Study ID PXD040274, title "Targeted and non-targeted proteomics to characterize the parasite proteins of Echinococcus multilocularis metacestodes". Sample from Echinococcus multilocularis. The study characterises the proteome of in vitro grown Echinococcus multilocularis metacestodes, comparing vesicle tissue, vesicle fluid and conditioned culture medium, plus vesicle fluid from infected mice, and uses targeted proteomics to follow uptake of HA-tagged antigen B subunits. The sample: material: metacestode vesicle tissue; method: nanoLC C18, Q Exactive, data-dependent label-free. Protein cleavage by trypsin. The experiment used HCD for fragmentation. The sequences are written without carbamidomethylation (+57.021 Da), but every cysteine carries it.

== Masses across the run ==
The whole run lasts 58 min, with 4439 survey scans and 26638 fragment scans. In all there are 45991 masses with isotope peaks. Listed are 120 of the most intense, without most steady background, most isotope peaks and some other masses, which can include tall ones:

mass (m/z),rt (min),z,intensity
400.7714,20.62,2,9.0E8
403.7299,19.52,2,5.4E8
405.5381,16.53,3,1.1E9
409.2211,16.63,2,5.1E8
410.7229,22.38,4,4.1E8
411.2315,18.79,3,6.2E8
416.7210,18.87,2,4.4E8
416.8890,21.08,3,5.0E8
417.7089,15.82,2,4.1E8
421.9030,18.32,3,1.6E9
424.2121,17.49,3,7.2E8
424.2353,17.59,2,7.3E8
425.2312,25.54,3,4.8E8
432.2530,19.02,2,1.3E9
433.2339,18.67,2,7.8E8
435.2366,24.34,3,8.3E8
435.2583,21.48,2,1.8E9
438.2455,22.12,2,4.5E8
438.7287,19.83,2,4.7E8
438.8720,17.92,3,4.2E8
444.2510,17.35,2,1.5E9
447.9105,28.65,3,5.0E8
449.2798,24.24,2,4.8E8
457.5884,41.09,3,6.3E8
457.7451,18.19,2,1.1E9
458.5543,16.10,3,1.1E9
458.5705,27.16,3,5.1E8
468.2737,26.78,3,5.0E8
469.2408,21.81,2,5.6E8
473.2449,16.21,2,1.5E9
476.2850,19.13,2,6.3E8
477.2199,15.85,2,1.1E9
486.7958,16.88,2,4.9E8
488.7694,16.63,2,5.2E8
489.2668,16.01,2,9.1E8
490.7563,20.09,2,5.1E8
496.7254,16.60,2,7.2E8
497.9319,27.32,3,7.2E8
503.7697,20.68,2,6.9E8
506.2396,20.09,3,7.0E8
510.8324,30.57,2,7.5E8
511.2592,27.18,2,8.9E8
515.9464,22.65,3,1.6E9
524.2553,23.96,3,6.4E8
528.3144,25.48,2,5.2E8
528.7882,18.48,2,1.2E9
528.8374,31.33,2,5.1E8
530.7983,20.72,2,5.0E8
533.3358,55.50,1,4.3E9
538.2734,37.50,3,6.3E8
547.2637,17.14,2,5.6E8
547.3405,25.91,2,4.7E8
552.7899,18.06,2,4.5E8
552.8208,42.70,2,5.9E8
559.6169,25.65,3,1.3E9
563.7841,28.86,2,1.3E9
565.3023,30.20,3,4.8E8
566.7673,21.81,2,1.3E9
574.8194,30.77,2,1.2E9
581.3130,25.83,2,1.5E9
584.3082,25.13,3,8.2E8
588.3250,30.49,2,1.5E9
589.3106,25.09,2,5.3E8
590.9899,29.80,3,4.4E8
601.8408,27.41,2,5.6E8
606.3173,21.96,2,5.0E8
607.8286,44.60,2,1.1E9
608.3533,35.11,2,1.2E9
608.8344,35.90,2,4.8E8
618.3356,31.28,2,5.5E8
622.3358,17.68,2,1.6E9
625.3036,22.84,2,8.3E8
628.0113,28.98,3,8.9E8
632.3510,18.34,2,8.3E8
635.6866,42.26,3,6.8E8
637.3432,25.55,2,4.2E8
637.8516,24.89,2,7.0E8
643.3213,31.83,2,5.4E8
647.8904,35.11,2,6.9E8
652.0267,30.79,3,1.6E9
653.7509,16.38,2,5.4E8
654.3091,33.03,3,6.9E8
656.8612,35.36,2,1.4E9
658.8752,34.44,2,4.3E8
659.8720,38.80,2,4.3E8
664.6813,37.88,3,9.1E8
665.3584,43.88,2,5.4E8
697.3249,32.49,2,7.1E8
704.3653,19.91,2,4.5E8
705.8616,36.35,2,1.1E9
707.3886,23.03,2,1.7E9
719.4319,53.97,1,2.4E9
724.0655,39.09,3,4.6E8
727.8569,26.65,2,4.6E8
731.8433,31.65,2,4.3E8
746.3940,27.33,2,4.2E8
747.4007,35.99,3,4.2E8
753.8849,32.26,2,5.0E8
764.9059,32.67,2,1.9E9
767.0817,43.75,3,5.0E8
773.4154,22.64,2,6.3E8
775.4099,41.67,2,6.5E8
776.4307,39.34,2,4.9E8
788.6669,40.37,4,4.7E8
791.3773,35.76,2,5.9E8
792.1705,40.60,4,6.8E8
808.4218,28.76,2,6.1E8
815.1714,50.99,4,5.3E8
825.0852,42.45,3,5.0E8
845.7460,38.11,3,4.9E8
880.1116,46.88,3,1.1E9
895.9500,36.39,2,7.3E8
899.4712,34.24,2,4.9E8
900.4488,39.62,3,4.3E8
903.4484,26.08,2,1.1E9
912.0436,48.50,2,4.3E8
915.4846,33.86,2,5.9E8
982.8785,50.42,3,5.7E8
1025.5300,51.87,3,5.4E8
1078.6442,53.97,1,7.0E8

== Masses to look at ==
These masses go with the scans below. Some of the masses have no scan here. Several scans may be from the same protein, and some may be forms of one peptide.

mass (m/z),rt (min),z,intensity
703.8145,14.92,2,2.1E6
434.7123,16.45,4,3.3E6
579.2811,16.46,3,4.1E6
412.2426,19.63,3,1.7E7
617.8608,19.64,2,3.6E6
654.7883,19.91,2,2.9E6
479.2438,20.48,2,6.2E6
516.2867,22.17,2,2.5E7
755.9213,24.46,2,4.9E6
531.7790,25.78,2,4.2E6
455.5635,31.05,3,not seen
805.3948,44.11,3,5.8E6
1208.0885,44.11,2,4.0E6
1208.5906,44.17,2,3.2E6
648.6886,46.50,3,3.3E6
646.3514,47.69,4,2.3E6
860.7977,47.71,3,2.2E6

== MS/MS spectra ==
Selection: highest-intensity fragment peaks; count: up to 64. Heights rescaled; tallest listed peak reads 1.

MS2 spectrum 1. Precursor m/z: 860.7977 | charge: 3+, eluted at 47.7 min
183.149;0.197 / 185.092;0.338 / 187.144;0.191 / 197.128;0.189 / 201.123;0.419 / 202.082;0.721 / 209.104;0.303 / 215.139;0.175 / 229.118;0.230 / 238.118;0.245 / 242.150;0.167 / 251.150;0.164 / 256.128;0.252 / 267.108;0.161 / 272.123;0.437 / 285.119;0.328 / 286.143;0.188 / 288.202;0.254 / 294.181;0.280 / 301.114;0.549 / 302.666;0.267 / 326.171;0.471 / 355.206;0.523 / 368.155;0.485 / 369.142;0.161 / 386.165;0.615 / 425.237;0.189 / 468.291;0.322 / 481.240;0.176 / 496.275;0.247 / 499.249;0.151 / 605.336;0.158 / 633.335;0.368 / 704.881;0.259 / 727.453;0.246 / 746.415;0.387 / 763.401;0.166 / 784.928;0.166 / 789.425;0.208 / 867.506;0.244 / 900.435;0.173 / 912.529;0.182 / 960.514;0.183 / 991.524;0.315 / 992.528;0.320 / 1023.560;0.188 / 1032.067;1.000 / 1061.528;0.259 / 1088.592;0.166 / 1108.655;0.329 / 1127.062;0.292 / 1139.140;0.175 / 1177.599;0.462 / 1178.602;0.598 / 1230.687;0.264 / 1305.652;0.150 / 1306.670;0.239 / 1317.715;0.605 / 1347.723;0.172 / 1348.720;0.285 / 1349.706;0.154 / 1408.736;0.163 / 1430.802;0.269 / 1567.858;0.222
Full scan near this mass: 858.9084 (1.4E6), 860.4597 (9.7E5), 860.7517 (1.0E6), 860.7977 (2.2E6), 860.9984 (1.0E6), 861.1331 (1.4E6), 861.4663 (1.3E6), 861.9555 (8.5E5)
Annotated peaks:
y3 355.206
y4 468.291
y8 867.506
y11 1230.687
y12 1317.715
y13 1430.802
y14 1567.858
y19 2+ 1032.067
y21 2+ 1139.140
b2 202.082
b13 1349.706
y2-NH3 201.123
y19-NH3 2+ 1023.560
b3-H2O 285.119
b4-H2O 386.165
b5-H2O 499.249
PLD internal 326.171
PLDV internal 425.237
PLDVA internal 496.275
PLDVAH internal 633.335
Best candidate: NSTTLPLDVAHLSSYLNATLLHAK as its M+1 isotope, high

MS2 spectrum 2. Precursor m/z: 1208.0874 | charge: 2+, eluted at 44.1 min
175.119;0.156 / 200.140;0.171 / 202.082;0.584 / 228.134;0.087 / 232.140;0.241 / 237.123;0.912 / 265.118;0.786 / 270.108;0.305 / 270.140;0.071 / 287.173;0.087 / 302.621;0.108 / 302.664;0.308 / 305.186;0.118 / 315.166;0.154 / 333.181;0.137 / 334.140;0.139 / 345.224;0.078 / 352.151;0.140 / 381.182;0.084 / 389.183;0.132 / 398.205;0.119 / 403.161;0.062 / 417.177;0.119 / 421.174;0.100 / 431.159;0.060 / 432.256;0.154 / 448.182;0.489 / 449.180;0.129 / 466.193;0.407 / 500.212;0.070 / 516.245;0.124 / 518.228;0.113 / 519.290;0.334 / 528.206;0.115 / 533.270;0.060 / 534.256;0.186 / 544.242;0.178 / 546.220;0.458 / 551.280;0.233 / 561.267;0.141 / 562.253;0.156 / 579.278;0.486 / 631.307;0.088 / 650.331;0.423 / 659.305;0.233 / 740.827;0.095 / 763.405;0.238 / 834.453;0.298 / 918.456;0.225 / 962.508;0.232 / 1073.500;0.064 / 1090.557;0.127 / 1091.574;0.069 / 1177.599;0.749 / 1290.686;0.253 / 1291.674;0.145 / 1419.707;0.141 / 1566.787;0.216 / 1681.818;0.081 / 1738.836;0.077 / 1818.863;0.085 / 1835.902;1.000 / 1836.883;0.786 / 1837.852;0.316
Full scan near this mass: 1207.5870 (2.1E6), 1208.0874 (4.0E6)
Annotated peaks:
y1 175.119
y2 232.140
y3 345.224
y4 432.256
y5 519.290
y6 650.331
y7 763.405
y8 834.453
y9 962.508
y10 1090.557
y11 1177.599
y12 1290.686
y13 1419.707
y14 1566.787
y15 1681.818
y16 1738.836
y17 1835.902
y17 2+ 918.456
b2 265.118
b3 352.151
b4 466.193
b5 579.278
y17-NH3 1818.863
b3-H2O 334.140
b4-H2O 448.182
b5-H2O 561.267
b5-NH3 562.253
b6-NH3 659.305
a2 237.123
a5 551.280
NI-CO internal 200.140
SN internal 202.082
NI internal 228.134
PGD internal 270.108
SNI internal 315.166
PGDF internal 417.177
PGDFE internal 546.220
Best candidate: TYSNIPGDFEISQQAIMSSIGR as its M+1 isotope, very high

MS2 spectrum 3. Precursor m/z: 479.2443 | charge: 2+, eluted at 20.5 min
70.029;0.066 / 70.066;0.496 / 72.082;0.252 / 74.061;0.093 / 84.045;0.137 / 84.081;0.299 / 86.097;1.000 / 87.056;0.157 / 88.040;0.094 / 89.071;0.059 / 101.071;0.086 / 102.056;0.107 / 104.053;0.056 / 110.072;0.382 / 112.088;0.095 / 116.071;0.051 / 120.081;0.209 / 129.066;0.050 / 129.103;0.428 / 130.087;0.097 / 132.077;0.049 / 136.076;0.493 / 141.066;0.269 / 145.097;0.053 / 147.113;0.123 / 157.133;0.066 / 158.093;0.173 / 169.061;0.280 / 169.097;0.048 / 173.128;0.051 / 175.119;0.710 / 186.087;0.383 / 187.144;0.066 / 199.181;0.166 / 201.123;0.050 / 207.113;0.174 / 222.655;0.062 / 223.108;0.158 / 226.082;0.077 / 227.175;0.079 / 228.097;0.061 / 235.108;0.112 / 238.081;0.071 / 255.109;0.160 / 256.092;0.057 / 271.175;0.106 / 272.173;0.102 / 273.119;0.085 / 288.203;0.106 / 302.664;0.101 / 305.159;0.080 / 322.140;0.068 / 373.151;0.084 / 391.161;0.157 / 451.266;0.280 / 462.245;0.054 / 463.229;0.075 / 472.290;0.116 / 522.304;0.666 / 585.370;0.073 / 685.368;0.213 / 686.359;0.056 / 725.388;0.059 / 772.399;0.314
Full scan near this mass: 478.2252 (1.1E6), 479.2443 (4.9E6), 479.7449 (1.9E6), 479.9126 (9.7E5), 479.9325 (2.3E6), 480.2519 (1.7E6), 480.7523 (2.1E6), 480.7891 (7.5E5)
Annotated peaks:
y1 175.119
y2 288.203
y3 451.266
y4 522.304
y5 685.368
y6 772.399
b2 186.087
b3 273.119
y2-NH3 271.175
b2-NH3 169.061
b3-H2O 255.109
b3-NH3 256.092
a2 158.093
YA-CO internal 207.113
YA internal 235.108
SYA internal 322.140
imm(L/I) 86.097
imm(N) 87.056
imm(R-NH3) 112.088
imm(Y) 136.076
Best candidate: ANSYAYIR, very high

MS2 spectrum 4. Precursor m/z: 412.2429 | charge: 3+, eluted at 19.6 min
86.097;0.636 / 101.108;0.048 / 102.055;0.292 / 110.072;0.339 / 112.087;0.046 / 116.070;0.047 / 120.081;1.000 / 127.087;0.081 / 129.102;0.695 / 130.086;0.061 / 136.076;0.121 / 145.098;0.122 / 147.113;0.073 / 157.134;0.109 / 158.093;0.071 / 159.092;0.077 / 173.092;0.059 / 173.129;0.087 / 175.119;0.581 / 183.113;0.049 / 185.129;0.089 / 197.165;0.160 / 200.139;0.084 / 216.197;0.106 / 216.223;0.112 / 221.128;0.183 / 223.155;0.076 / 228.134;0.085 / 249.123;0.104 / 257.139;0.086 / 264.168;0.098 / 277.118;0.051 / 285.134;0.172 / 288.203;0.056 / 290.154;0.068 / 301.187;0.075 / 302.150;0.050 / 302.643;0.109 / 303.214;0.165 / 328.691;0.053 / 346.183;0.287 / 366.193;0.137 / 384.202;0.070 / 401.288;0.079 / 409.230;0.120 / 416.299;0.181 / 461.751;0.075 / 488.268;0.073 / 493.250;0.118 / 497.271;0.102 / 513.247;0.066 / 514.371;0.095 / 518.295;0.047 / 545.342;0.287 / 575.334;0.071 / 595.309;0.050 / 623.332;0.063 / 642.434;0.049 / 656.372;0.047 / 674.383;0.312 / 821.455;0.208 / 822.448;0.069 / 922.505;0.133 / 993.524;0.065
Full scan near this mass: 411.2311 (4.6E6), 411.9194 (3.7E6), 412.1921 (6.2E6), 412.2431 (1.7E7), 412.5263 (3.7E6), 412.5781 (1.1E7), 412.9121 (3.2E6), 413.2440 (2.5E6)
Annotated peaks:
y1 175.119
y2 303.214
y3 416.299
y4 545.342
y5 674.383
y6 821.455
y7 922.505
y7 2+ 461.751
y8 993.524
y8 2+ 497.271
y1-NH3 158.093
y3-NH3 2+ 200.139
y4-H2O 2+ 264.168
y5-H2O 656.372
y5-H2O 2+ 328.691
y8-H2O 2+ 488.268
a1 101.108
AT-CO internal 145.098
IA-CO internal 157.134
AT internal 173.092
IA internal 185.129
TF-CO internal 221.128
TF internal 249.123
FE internal 277.118
imm(L/I) 86.097
imm(E) 102.055
imm(R-NH3) 112.087
imm(F) 120.081
Best candidate: KIATFEEIKR, very high

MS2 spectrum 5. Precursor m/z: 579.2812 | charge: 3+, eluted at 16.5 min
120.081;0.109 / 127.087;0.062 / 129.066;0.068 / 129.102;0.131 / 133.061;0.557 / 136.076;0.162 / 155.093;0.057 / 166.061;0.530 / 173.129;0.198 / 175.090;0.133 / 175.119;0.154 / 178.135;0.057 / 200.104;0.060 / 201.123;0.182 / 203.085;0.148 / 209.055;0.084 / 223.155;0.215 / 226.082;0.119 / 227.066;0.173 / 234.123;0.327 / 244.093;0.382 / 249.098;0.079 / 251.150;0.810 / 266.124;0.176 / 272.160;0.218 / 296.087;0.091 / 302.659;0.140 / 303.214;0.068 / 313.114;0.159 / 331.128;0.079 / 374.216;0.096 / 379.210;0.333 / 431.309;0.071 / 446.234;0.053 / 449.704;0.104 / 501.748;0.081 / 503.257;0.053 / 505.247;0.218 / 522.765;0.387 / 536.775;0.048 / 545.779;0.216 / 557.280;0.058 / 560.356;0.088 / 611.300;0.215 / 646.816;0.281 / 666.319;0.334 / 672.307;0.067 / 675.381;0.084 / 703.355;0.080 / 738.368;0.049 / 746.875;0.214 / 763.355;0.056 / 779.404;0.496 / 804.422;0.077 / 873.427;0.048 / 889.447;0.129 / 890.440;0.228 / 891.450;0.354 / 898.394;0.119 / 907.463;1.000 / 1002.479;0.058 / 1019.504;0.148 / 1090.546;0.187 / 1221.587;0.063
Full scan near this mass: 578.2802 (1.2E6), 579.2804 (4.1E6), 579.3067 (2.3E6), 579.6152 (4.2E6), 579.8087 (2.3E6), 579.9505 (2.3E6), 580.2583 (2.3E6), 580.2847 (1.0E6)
Annotated peaks:
y2 303.214
y3 431.309
y4 560.356
y5 675.381
y6 804.422
y7 891.450
y7 2+ 446.234
y8 1019.504
y9 1090.546
y9 2+ 545.779
y10 1221.587
y10 2+ 611.300
y11 2+ 646.816
y12 2+ 703.355
y13 2+ 746.875
b2 244.093
b3 331.128
y1-H2O 129.102
y7-H2O 873.427
y8-NH3 1002.479
y8-NH3 2+ 501.748
y9-H2O 2+ 536.775
y13-NH3 2+ 738.368
b2-H2O 226.082
b2-NH3 227.066
b3-H2O 313.114
SLA internal 272.160
Best candidate: DQSLAMAQSEDEKRK, very high
Likely interfering peptide: IHQIYEQAR (2+, m/z 579.31): y1 175.119, b2 251.150, y3 374.216, b3 379.210, y4 503.257, y5 666.319, y6 779.404, y7 907.463

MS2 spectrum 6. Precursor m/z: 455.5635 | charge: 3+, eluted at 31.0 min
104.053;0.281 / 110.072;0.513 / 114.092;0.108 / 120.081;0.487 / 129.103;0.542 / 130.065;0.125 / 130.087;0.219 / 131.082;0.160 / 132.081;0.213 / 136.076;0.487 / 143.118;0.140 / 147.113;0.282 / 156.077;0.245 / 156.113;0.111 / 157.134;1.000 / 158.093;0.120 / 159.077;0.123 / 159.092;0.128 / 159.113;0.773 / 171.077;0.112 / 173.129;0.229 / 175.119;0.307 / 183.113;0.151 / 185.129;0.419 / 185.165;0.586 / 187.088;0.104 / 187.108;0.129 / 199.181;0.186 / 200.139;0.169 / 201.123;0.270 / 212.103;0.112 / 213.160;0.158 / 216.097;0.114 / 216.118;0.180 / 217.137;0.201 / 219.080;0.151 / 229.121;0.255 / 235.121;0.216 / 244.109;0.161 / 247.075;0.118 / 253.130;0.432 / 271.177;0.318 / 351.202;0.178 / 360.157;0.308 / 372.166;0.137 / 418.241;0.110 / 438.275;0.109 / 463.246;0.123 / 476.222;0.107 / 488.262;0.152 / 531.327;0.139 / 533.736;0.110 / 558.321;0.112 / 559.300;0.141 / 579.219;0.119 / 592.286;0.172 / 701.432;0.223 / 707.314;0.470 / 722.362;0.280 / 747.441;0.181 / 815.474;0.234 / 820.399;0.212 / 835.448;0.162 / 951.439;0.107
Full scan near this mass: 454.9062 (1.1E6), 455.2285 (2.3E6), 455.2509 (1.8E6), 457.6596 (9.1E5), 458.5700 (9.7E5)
Annotated peaks:
y1 147.113
y3 463.246
y4 592.286
y5 707.314
y6 820.399
y7 951.439
y7 2+ 476.222
y8 2+ 533.736
b2 185.129
y1-H2O 129.103
y1-NH3 130.087
a2 157.134
LDM internal 360.157
imm(M) 104.053
Best candidate: ALLDMIDECRK as its M+1 isotope, very high

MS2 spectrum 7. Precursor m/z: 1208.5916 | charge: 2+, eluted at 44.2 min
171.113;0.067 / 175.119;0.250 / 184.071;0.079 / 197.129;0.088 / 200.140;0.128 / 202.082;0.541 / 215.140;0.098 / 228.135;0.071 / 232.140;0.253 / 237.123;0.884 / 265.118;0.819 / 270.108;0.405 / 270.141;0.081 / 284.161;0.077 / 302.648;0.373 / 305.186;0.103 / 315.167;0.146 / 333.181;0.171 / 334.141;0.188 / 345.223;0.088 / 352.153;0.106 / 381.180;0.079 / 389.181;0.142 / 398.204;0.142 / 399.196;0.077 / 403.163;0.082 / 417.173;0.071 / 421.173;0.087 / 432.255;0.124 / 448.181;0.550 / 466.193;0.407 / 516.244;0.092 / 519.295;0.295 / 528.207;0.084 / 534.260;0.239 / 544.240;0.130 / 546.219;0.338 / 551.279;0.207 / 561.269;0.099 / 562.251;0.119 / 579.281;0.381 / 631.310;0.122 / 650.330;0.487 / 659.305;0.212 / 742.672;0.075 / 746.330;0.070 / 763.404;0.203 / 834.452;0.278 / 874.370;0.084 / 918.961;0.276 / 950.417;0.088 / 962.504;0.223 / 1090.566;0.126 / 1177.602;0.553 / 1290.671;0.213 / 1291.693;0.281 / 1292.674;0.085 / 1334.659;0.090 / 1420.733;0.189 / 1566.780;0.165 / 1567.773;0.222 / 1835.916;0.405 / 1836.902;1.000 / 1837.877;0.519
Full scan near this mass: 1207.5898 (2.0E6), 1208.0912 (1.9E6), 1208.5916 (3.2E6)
Annotated peaks:
y1 175.119
y2 232.140
y3 345.223
y4 432.255
y5 519.295
y6 650.330
y7 763.404
y8 834.452
y9 962.504
y10 1090.566
y11 1177.602
y12 1290.671
y14 1566.780
y17 1835.916
b2 265.118
b3 352.153
b4 466.193
b5 579.281
b3-H2O 334.141
b4-H2O 448.181
b5-H2O 561.269
b5-NH3 562.251
b6-NH3 659.305
a2 237.123
a5 551.279
IG internal 171.113
SN-H2O internal 184.071
NI-CO internal 200.140
SN internal 202.082
NI internal 228.135
PGD internal 270.108
SNI internal 315.167
PGDFE internal 546.219
y14 isotope 1567.773
Best candidate: TYSNIPGDFEISQQAIMSSIGR as its M+2 isotope, very high

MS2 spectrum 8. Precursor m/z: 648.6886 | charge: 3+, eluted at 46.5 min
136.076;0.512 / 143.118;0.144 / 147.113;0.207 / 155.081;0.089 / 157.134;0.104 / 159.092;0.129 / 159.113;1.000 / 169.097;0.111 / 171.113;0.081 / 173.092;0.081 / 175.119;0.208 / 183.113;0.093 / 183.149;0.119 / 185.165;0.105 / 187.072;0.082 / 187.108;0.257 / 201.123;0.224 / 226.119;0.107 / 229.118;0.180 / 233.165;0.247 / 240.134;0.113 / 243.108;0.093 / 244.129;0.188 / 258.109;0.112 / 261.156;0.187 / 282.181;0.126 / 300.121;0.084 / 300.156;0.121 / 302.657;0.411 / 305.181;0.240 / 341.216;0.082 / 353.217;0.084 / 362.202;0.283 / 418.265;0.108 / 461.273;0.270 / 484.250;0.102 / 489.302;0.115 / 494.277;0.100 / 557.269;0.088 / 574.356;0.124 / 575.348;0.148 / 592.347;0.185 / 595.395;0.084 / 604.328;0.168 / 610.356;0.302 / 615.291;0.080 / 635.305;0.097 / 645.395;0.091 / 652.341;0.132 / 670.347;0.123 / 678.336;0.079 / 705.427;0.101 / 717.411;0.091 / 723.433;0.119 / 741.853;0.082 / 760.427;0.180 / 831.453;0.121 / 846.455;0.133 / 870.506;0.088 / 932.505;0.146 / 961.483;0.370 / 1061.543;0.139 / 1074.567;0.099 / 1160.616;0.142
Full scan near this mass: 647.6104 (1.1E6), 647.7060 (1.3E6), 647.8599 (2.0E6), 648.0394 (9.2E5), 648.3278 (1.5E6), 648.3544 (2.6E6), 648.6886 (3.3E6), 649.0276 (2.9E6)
Annotated peaks:
y1 147.113
y2 261.156
y3 362.202
y4 461.273
y5 574.356
y6 645.395
y7 760.427
y8 831.453
y9 932.505
y10 1061.543
y11 1160.616
b2 187.108
b3 244.129
b7 557.269
b8 670.347
y3-NH3 2+ 173.092
b2-H2O 169.097
b3-H2O 226.119
b8-H2O 652.341
a2 159.113
GAN internal 243.108
ADA internal 258.109
DAI internal 300.156
NLL internal 341.216
Best candidate: SVGAGANLLVETADAIVTNK as its M+1 isotope, very high

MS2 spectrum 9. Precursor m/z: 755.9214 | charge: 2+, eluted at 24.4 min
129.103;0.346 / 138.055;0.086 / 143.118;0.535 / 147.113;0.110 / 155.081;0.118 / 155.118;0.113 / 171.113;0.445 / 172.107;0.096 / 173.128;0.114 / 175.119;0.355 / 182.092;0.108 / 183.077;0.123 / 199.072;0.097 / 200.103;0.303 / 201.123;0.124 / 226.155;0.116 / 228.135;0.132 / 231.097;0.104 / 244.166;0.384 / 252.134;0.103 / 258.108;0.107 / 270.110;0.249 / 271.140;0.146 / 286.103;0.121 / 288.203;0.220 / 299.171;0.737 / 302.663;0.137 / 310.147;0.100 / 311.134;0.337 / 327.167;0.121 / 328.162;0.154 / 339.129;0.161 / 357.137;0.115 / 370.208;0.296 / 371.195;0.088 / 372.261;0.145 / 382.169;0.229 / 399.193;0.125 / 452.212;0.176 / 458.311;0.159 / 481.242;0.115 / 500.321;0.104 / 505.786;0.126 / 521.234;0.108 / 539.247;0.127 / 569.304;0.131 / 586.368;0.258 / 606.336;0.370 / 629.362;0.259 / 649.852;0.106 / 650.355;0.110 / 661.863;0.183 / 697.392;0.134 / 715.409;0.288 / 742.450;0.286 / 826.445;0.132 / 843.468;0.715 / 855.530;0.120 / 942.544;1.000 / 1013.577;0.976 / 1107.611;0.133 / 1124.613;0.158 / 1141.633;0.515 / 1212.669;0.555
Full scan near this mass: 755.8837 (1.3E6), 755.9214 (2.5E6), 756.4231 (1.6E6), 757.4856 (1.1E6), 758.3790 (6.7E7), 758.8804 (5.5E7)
Annotated peaks:
y1 175.119
y2 288.203
y4 458.311
y5 586.368
y6 715.409
y7 843.468
y8 942.544
y9 1013.577
y10 1141.633
y11 1212.669
b2 171.113
b3 299.171
b4 370.208
b6 569.304
y7-NH3 826.445
y10-NH3 1124.613
y12-H2O 2+ 661.863
b5-NH3 481.242
a2 143.118
QA-CO internal 172.107
QA internal 200.103
VQ internal 228.135
QE internal 258.108
AQA internal 271.140
QAQ internal 328.162
Best candidate: AVQAQAVQEQAVLR, very high

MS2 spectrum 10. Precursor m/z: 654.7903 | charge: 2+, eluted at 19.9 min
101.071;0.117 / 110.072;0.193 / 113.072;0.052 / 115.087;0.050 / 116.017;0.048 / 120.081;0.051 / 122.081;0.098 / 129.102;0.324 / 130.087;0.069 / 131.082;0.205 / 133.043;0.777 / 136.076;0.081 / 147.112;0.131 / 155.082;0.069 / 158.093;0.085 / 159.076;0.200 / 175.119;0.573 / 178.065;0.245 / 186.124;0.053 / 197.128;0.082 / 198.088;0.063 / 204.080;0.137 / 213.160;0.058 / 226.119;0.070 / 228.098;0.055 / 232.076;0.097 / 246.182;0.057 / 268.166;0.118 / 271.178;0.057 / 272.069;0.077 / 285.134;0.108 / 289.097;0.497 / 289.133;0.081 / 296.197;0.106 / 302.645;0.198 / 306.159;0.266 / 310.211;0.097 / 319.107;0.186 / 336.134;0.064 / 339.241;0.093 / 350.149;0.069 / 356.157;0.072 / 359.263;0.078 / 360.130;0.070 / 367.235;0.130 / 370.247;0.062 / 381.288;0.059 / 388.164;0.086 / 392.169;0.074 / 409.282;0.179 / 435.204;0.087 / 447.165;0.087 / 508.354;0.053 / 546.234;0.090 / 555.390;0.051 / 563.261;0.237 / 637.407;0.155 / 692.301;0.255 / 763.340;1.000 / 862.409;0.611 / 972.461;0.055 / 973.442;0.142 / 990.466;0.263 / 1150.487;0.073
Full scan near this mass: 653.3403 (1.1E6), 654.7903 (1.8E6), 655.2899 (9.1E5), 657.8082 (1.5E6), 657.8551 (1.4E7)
Annotated peaks:
y1 175.119
y2 306.159
y3 435.204
y4 563.261
y5 692.301
y6 763.340
y7 862.409
y8 990.466
y9 1150.487
b2 159.076
b3 319.107
b4 447.165
b5 546.234
y1-NH3 158.093
y2-NH3 289.133
y8-H2O 972.461
y8-NH3 973.442
a2 131.082
AC-CO internal 204.080
AC internal 232.076
CQ internal 289.097
CQV internal 388.164
imm(Q) 101.071
imm(C(cam)) 133.043
Best candidate: SACQVAEQEMR, very high

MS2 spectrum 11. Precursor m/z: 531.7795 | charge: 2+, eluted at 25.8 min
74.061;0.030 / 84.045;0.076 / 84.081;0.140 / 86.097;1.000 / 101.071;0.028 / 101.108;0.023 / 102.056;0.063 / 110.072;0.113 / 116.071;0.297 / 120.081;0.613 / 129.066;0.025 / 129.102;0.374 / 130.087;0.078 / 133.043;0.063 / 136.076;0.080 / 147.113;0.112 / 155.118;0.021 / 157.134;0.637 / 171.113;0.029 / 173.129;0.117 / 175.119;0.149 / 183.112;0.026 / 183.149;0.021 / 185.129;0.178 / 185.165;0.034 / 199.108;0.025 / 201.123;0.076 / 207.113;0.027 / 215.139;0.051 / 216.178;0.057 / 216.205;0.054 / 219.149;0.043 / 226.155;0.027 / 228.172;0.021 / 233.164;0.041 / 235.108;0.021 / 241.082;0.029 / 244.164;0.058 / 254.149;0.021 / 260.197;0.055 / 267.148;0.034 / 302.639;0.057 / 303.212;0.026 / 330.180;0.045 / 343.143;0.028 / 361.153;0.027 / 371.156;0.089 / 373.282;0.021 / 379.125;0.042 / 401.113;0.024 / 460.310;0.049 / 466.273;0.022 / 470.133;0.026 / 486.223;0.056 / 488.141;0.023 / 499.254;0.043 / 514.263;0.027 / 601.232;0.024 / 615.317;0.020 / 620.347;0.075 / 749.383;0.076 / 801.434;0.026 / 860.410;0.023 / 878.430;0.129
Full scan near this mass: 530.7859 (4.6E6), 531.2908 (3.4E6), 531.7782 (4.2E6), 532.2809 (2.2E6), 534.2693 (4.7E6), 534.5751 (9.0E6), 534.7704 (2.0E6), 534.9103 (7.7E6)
Annotated peaks:
y1 147.113
y2 260.197
y3 373.282
y4 460.310
y5 620.347
y6 749.383
y7 878.430
b2 185.129
y1-H2O 129.102
y1-NH3 130.087
y7-H2O 860.410
a2 157.134
SL-CO internal 173.129
SL-H2O internal 183.112
SL internal 201.123
CSL-H2O internal 343.143
CSL internal 361.153
imm(E-H2O) 84.045
imm(K-NH3) 84.081
imm(L/I) 86.097
imm(K) 101.108
imm(E) 102.056
imm(C(cam)) 133.043
Best candidate: ALEECSLLK, very high

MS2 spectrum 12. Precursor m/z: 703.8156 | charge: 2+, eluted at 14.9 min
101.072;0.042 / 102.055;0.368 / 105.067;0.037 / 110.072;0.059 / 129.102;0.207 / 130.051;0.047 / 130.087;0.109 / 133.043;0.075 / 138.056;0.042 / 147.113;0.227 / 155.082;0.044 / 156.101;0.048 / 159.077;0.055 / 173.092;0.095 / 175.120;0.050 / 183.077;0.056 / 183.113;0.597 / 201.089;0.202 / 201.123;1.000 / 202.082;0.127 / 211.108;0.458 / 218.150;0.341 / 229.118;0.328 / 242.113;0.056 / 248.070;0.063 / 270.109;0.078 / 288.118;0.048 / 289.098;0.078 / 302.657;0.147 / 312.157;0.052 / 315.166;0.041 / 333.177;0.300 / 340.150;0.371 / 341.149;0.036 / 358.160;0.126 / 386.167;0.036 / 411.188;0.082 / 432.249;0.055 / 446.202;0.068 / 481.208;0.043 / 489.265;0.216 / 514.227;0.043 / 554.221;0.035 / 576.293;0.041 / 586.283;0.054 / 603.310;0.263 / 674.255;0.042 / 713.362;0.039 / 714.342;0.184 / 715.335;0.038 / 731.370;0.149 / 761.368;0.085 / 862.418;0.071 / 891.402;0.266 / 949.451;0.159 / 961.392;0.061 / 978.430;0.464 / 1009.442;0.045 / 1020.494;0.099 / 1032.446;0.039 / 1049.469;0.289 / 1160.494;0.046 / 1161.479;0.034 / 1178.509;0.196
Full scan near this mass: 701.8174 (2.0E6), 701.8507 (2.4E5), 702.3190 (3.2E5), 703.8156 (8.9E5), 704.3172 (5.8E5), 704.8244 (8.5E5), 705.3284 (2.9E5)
Annotated peaks:
y1 147.113
y2 218.150
y3 333.177
y4 432.249
y5 489.265
y6 603.310
y7 731.370
y8 891.402
y8 2+ 446.202
y9 978.430
y10 1049.469
y11 1178.509
b2 229.118
b3 358.160
y1-H2O 129.102
y1-NH3 130.087
y3-H2O 315.166
y6-NH3 586.283
y7-H2O 713.362
y7-NH3 714.342
y9-NH3 2+ 481.208
y10-NH3 1032.446
y11-H2O 1160.494
y11-NH3 1161.479
b2-H2O 211.108
b3-H2O 340.150
b4-H2O 411.188
a1 102.055
a2 201.123
AS internal 159.077
SC internal 248.070
EAS-H2O internal 270.109
EAS internal 288.118
CQ internal 289.098
NGVD internal 386.167
imm(Q) 101.072
imm(C(cam)) 133.043
Best candidate: EVEASCQNGVDAK, very high

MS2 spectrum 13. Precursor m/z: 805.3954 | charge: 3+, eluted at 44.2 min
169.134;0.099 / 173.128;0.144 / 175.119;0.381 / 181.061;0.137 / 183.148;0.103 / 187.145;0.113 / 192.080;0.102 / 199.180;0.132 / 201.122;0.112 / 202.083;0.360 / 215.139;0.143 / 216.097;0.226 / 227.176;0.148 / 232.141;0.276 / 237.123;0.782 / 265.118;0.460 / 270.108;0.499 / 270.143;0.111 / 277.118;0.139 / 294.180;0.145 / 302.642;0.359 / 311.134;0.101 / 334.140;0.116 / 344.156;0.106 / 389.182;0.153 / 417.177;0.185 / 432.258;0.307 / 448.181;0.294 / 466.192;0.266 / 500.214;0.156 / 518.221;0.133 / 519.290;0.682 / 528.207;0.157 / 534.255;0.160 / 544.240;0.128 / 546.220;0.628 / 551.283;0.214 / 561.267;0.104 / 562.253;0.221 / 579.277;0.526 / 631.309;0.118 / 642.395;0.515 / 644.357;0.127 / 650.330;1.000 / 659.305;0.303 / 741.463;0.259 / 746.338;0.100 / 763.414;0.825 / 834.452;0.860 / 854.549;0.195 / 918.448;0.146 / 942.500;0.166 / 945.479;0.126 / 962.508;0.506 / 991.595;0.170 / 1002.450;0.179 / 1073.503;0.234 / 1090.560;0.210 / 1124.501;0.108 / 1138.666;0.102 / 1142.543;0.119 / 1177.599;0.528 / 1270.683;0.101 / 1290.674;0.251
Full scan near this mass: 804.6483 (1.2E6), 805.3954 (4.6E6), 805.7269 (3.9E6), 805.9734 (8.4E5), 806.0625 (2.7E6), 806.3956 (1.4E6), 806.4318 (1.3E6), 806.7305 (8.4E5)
Annotated peaks:
y1 175.119
y2 232.141
y4 432.258
y5 519.290
y6 650.330
y7 763.414
y8 834.452
y9 962.508
y10 1090.560
y11 1177.599
y12 1290.674
y17 2+ 918.448
b2 265.118
b4 466.192
b5 579.277
b10 1124.501
y9-NH3 945.479
b3-H2O 334.140
b4-H2O 448.181
b5-H2O 561.267
b5-NH3 562.253
b6-NH3 659.305
a2 237.123
a5 551.283
IS-CO internal 173.128
IS internal 201.122
SN internal 202.083
SQ internal 216.097
PGD internal 270.108
FE internal 277.118
SQQ internal 344.156
PGDF internal 417.177
PGDFE internal 546.220
Best candidate: TYSNIPGDFEISQQAIMSSIGR, very high

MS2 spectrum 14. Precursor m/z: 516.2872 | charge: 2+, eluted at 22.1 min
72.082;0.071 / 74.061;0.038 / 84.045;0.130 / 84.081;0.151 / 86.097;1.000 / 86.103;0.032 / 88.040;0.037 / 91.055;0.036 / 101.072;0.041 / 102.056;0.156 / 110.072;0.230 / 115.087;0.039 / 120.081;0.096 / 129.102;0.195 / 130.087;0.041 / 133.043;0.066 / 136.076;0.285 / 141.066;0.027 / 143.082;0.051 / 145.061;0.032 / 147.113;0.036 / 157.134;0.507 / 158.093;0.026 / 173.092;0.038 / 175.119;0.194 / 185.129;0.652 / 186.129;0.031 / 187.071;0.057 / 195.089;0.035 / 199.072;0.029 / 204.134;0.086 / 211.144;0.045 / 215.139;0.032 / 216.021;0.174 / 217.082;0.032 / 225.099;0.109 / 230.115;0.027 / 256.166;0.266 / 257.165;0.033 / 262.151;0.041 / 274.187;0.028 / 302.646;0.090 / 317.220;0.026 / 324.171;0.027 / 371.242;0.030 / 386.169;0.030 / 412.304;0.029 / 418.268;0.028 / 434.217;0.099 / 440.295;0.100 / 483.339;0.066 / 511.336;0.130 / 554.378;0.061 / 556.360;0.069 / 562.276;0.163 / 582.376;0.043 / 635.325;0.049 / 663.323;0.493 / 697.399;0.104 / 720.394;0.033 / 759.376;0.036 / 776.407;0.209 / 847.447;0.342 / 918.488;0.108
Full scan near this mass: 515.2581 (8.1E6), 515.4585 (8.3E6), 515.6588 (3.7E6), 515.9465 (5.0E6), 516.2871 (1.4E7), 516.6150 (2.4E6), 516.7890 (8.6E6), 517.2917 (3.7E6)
Annotated peaks:
y1 175.119
y2 274.187
y3 434.217
y4 562.276
y5 663.323
y6 776.407
y7 847.447
y8 918.488
b2 185.129
b3 256.166
y1-NH3 158.093
y6-NH3 759.376
a2 157.134
AA-CO internal 115.087
AA internal 143.082
LT internal 215.139
TQ internal 230.115
imm(V) 72.082
imm(T) 74.061
imm(Q-NH3) 84.045
imm(L/I) 86.097
imm(Q) 101.072
imm(C(cam)) 133.043
Best candidate: LAALTQCVR, very high

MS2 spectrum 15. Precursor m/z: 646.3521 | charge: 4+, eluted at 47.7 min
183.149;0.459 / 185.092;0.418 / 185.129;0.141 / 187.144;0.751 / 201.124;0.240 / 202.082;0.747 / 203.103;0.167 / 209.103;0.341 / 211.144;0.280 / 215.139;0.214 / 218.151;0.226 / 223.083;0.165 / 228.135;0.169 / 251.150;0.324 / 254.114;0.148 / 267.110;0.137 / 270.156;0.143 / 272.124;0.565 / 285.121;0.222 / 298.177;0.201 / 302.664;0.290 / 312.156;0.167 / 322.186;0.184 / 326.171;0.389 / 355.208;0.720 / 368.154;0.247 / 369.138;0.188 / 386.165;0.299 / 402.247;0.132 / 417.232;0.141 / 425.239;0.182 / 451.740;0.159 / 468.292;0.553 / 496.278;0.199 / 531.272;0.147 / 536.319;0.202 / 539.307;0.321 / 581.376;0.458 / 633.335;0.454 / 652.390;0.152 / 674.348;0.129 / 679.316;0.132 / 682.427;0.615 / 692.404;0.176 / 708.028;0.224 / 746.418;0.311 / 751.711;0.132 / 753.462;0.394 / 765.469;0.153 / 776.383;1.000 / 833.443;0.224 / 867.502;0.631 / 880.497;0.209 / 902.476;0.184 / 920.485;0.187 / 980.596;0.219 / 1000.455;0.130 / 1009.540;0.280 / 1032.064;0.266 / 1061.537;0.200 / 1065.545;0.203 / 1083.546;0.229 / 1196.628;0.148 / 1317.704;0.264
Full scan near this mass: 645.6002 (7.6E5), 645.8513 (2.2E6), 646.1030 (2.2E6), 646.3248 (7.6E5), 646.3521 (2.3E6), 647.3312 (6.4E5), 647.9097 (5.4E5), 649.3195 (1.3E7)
Annotated peaks:
y2 218.151
y3 355.208
y4 468.292
y5 581.376
y6 682.427
y7 753.462
y8 867.502
y9 980.596
y12 1317.704
y19 2+ 1032.064
b2 202.082
y2-NH3 201.124
b3-H2O 285.121
b4-H2O 386.165
AHL internal 322.186
PLD internal 326.171
PLDV internal 425.239
PLDVA internal 496.278
PLDVAH internal 633.335
Best candidate: NSTTLPLDVAHLSSYLNATLLHAK as its M+3 isotope, high

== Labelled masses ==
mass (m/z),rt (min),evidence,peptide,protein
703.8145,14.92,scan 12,EVEASCQNGVDAK,Huntingtin interacting protein 1 (A0A068Y8Z2)
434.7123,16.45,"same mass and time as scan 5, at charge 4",DQSLAMAQSEDEKRK,Gamma taxilin (A0A068YNW0)
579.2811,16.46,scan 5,DQSLAMAQSEDEKRK,Gamma taxilin (A0A068YNW0)
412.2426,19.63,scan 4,KIATFEEIKR,Huntingtin interacting protein 1 (A0A068Y8Z2)
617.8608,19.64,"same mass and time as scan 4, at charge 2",KIATFEEIKR,Huntingtin interacting protein 1 (A0A068Y8Z2)
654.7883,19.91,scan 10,SACQVAEQEMR,Huntingtin interacting protein 1 (A0A068Y8Z2)
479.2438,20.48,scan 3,ANSYAYIR,Huntingtin interacting protein 1 (A0A068Y8Z2)
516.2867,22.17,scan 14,LAALTQCVR,Huntingtin interacting protein 1 (A0A068Y8Z2)
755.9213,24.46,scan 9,AVQAQAVQEQAVLR,Gamma taxilin (A0A068YNW0)
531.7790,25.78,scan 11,ALEECSLLK,Gamma taxilin (A0A068YNW0)
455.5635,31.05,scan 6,ALLDMIDECRK as its M+1 isotope,Gamma taxilin (A0A068YNW0)
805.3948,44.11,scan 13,TYSNIPGDFEISQQAIMSSIGR,Huntingtin interacting protein 1 (A0A068Y8Z2)
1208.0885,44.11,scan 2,TYSNIPGDFEISQQAIMSSIGR as its M+1 isotope,Huntingtin interacting protein 1 (A0A068Y8Z2)
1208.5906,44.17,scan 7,TYSNIPGDFEISQQAIMSSIGR as its M+2 isotope,Huntingtin interacting protein 1 (A0A068Y8Z2)
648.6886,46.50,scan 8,SVGAGANLLVETADAIVTNK as its M+1 isotope,Huntingtin interacting protein 1 (A0A068Y8Z2)
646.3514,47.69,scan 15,NSTTLPLDVAHLSSYLNATLLHAK as its M+3 isotope,Huntingtin interacting protein 1 (A0A068Y8Z2)
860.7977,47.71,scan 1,NSTTLPLDVAHLSSYLNATLLHAK as its M+1 isotope,Huntingtin interacting protein 1 (A0A068Y8Z2)

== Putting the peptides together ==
- Scans 1, 2, 3, 4, 7, 8, 10, 12, 13, 14 and 15: 8 peptides of Huntingtin interacting protein 1 (EmuJ_000728100, A0A068Y8Z2). These scans cover residues 96-105, 134-155, 200-208, 254-261, 435-447, 494-504, 566-589 and 767-786 of its 909 residues.
- Scans 5, 6, 9 and 11: 4 peptides of Gamma taxilin (EmuJ_001150300, A0A068YNW0). These scans cover residues 125-139, 209-222, 230-238 and 310-320 of its 379 residues.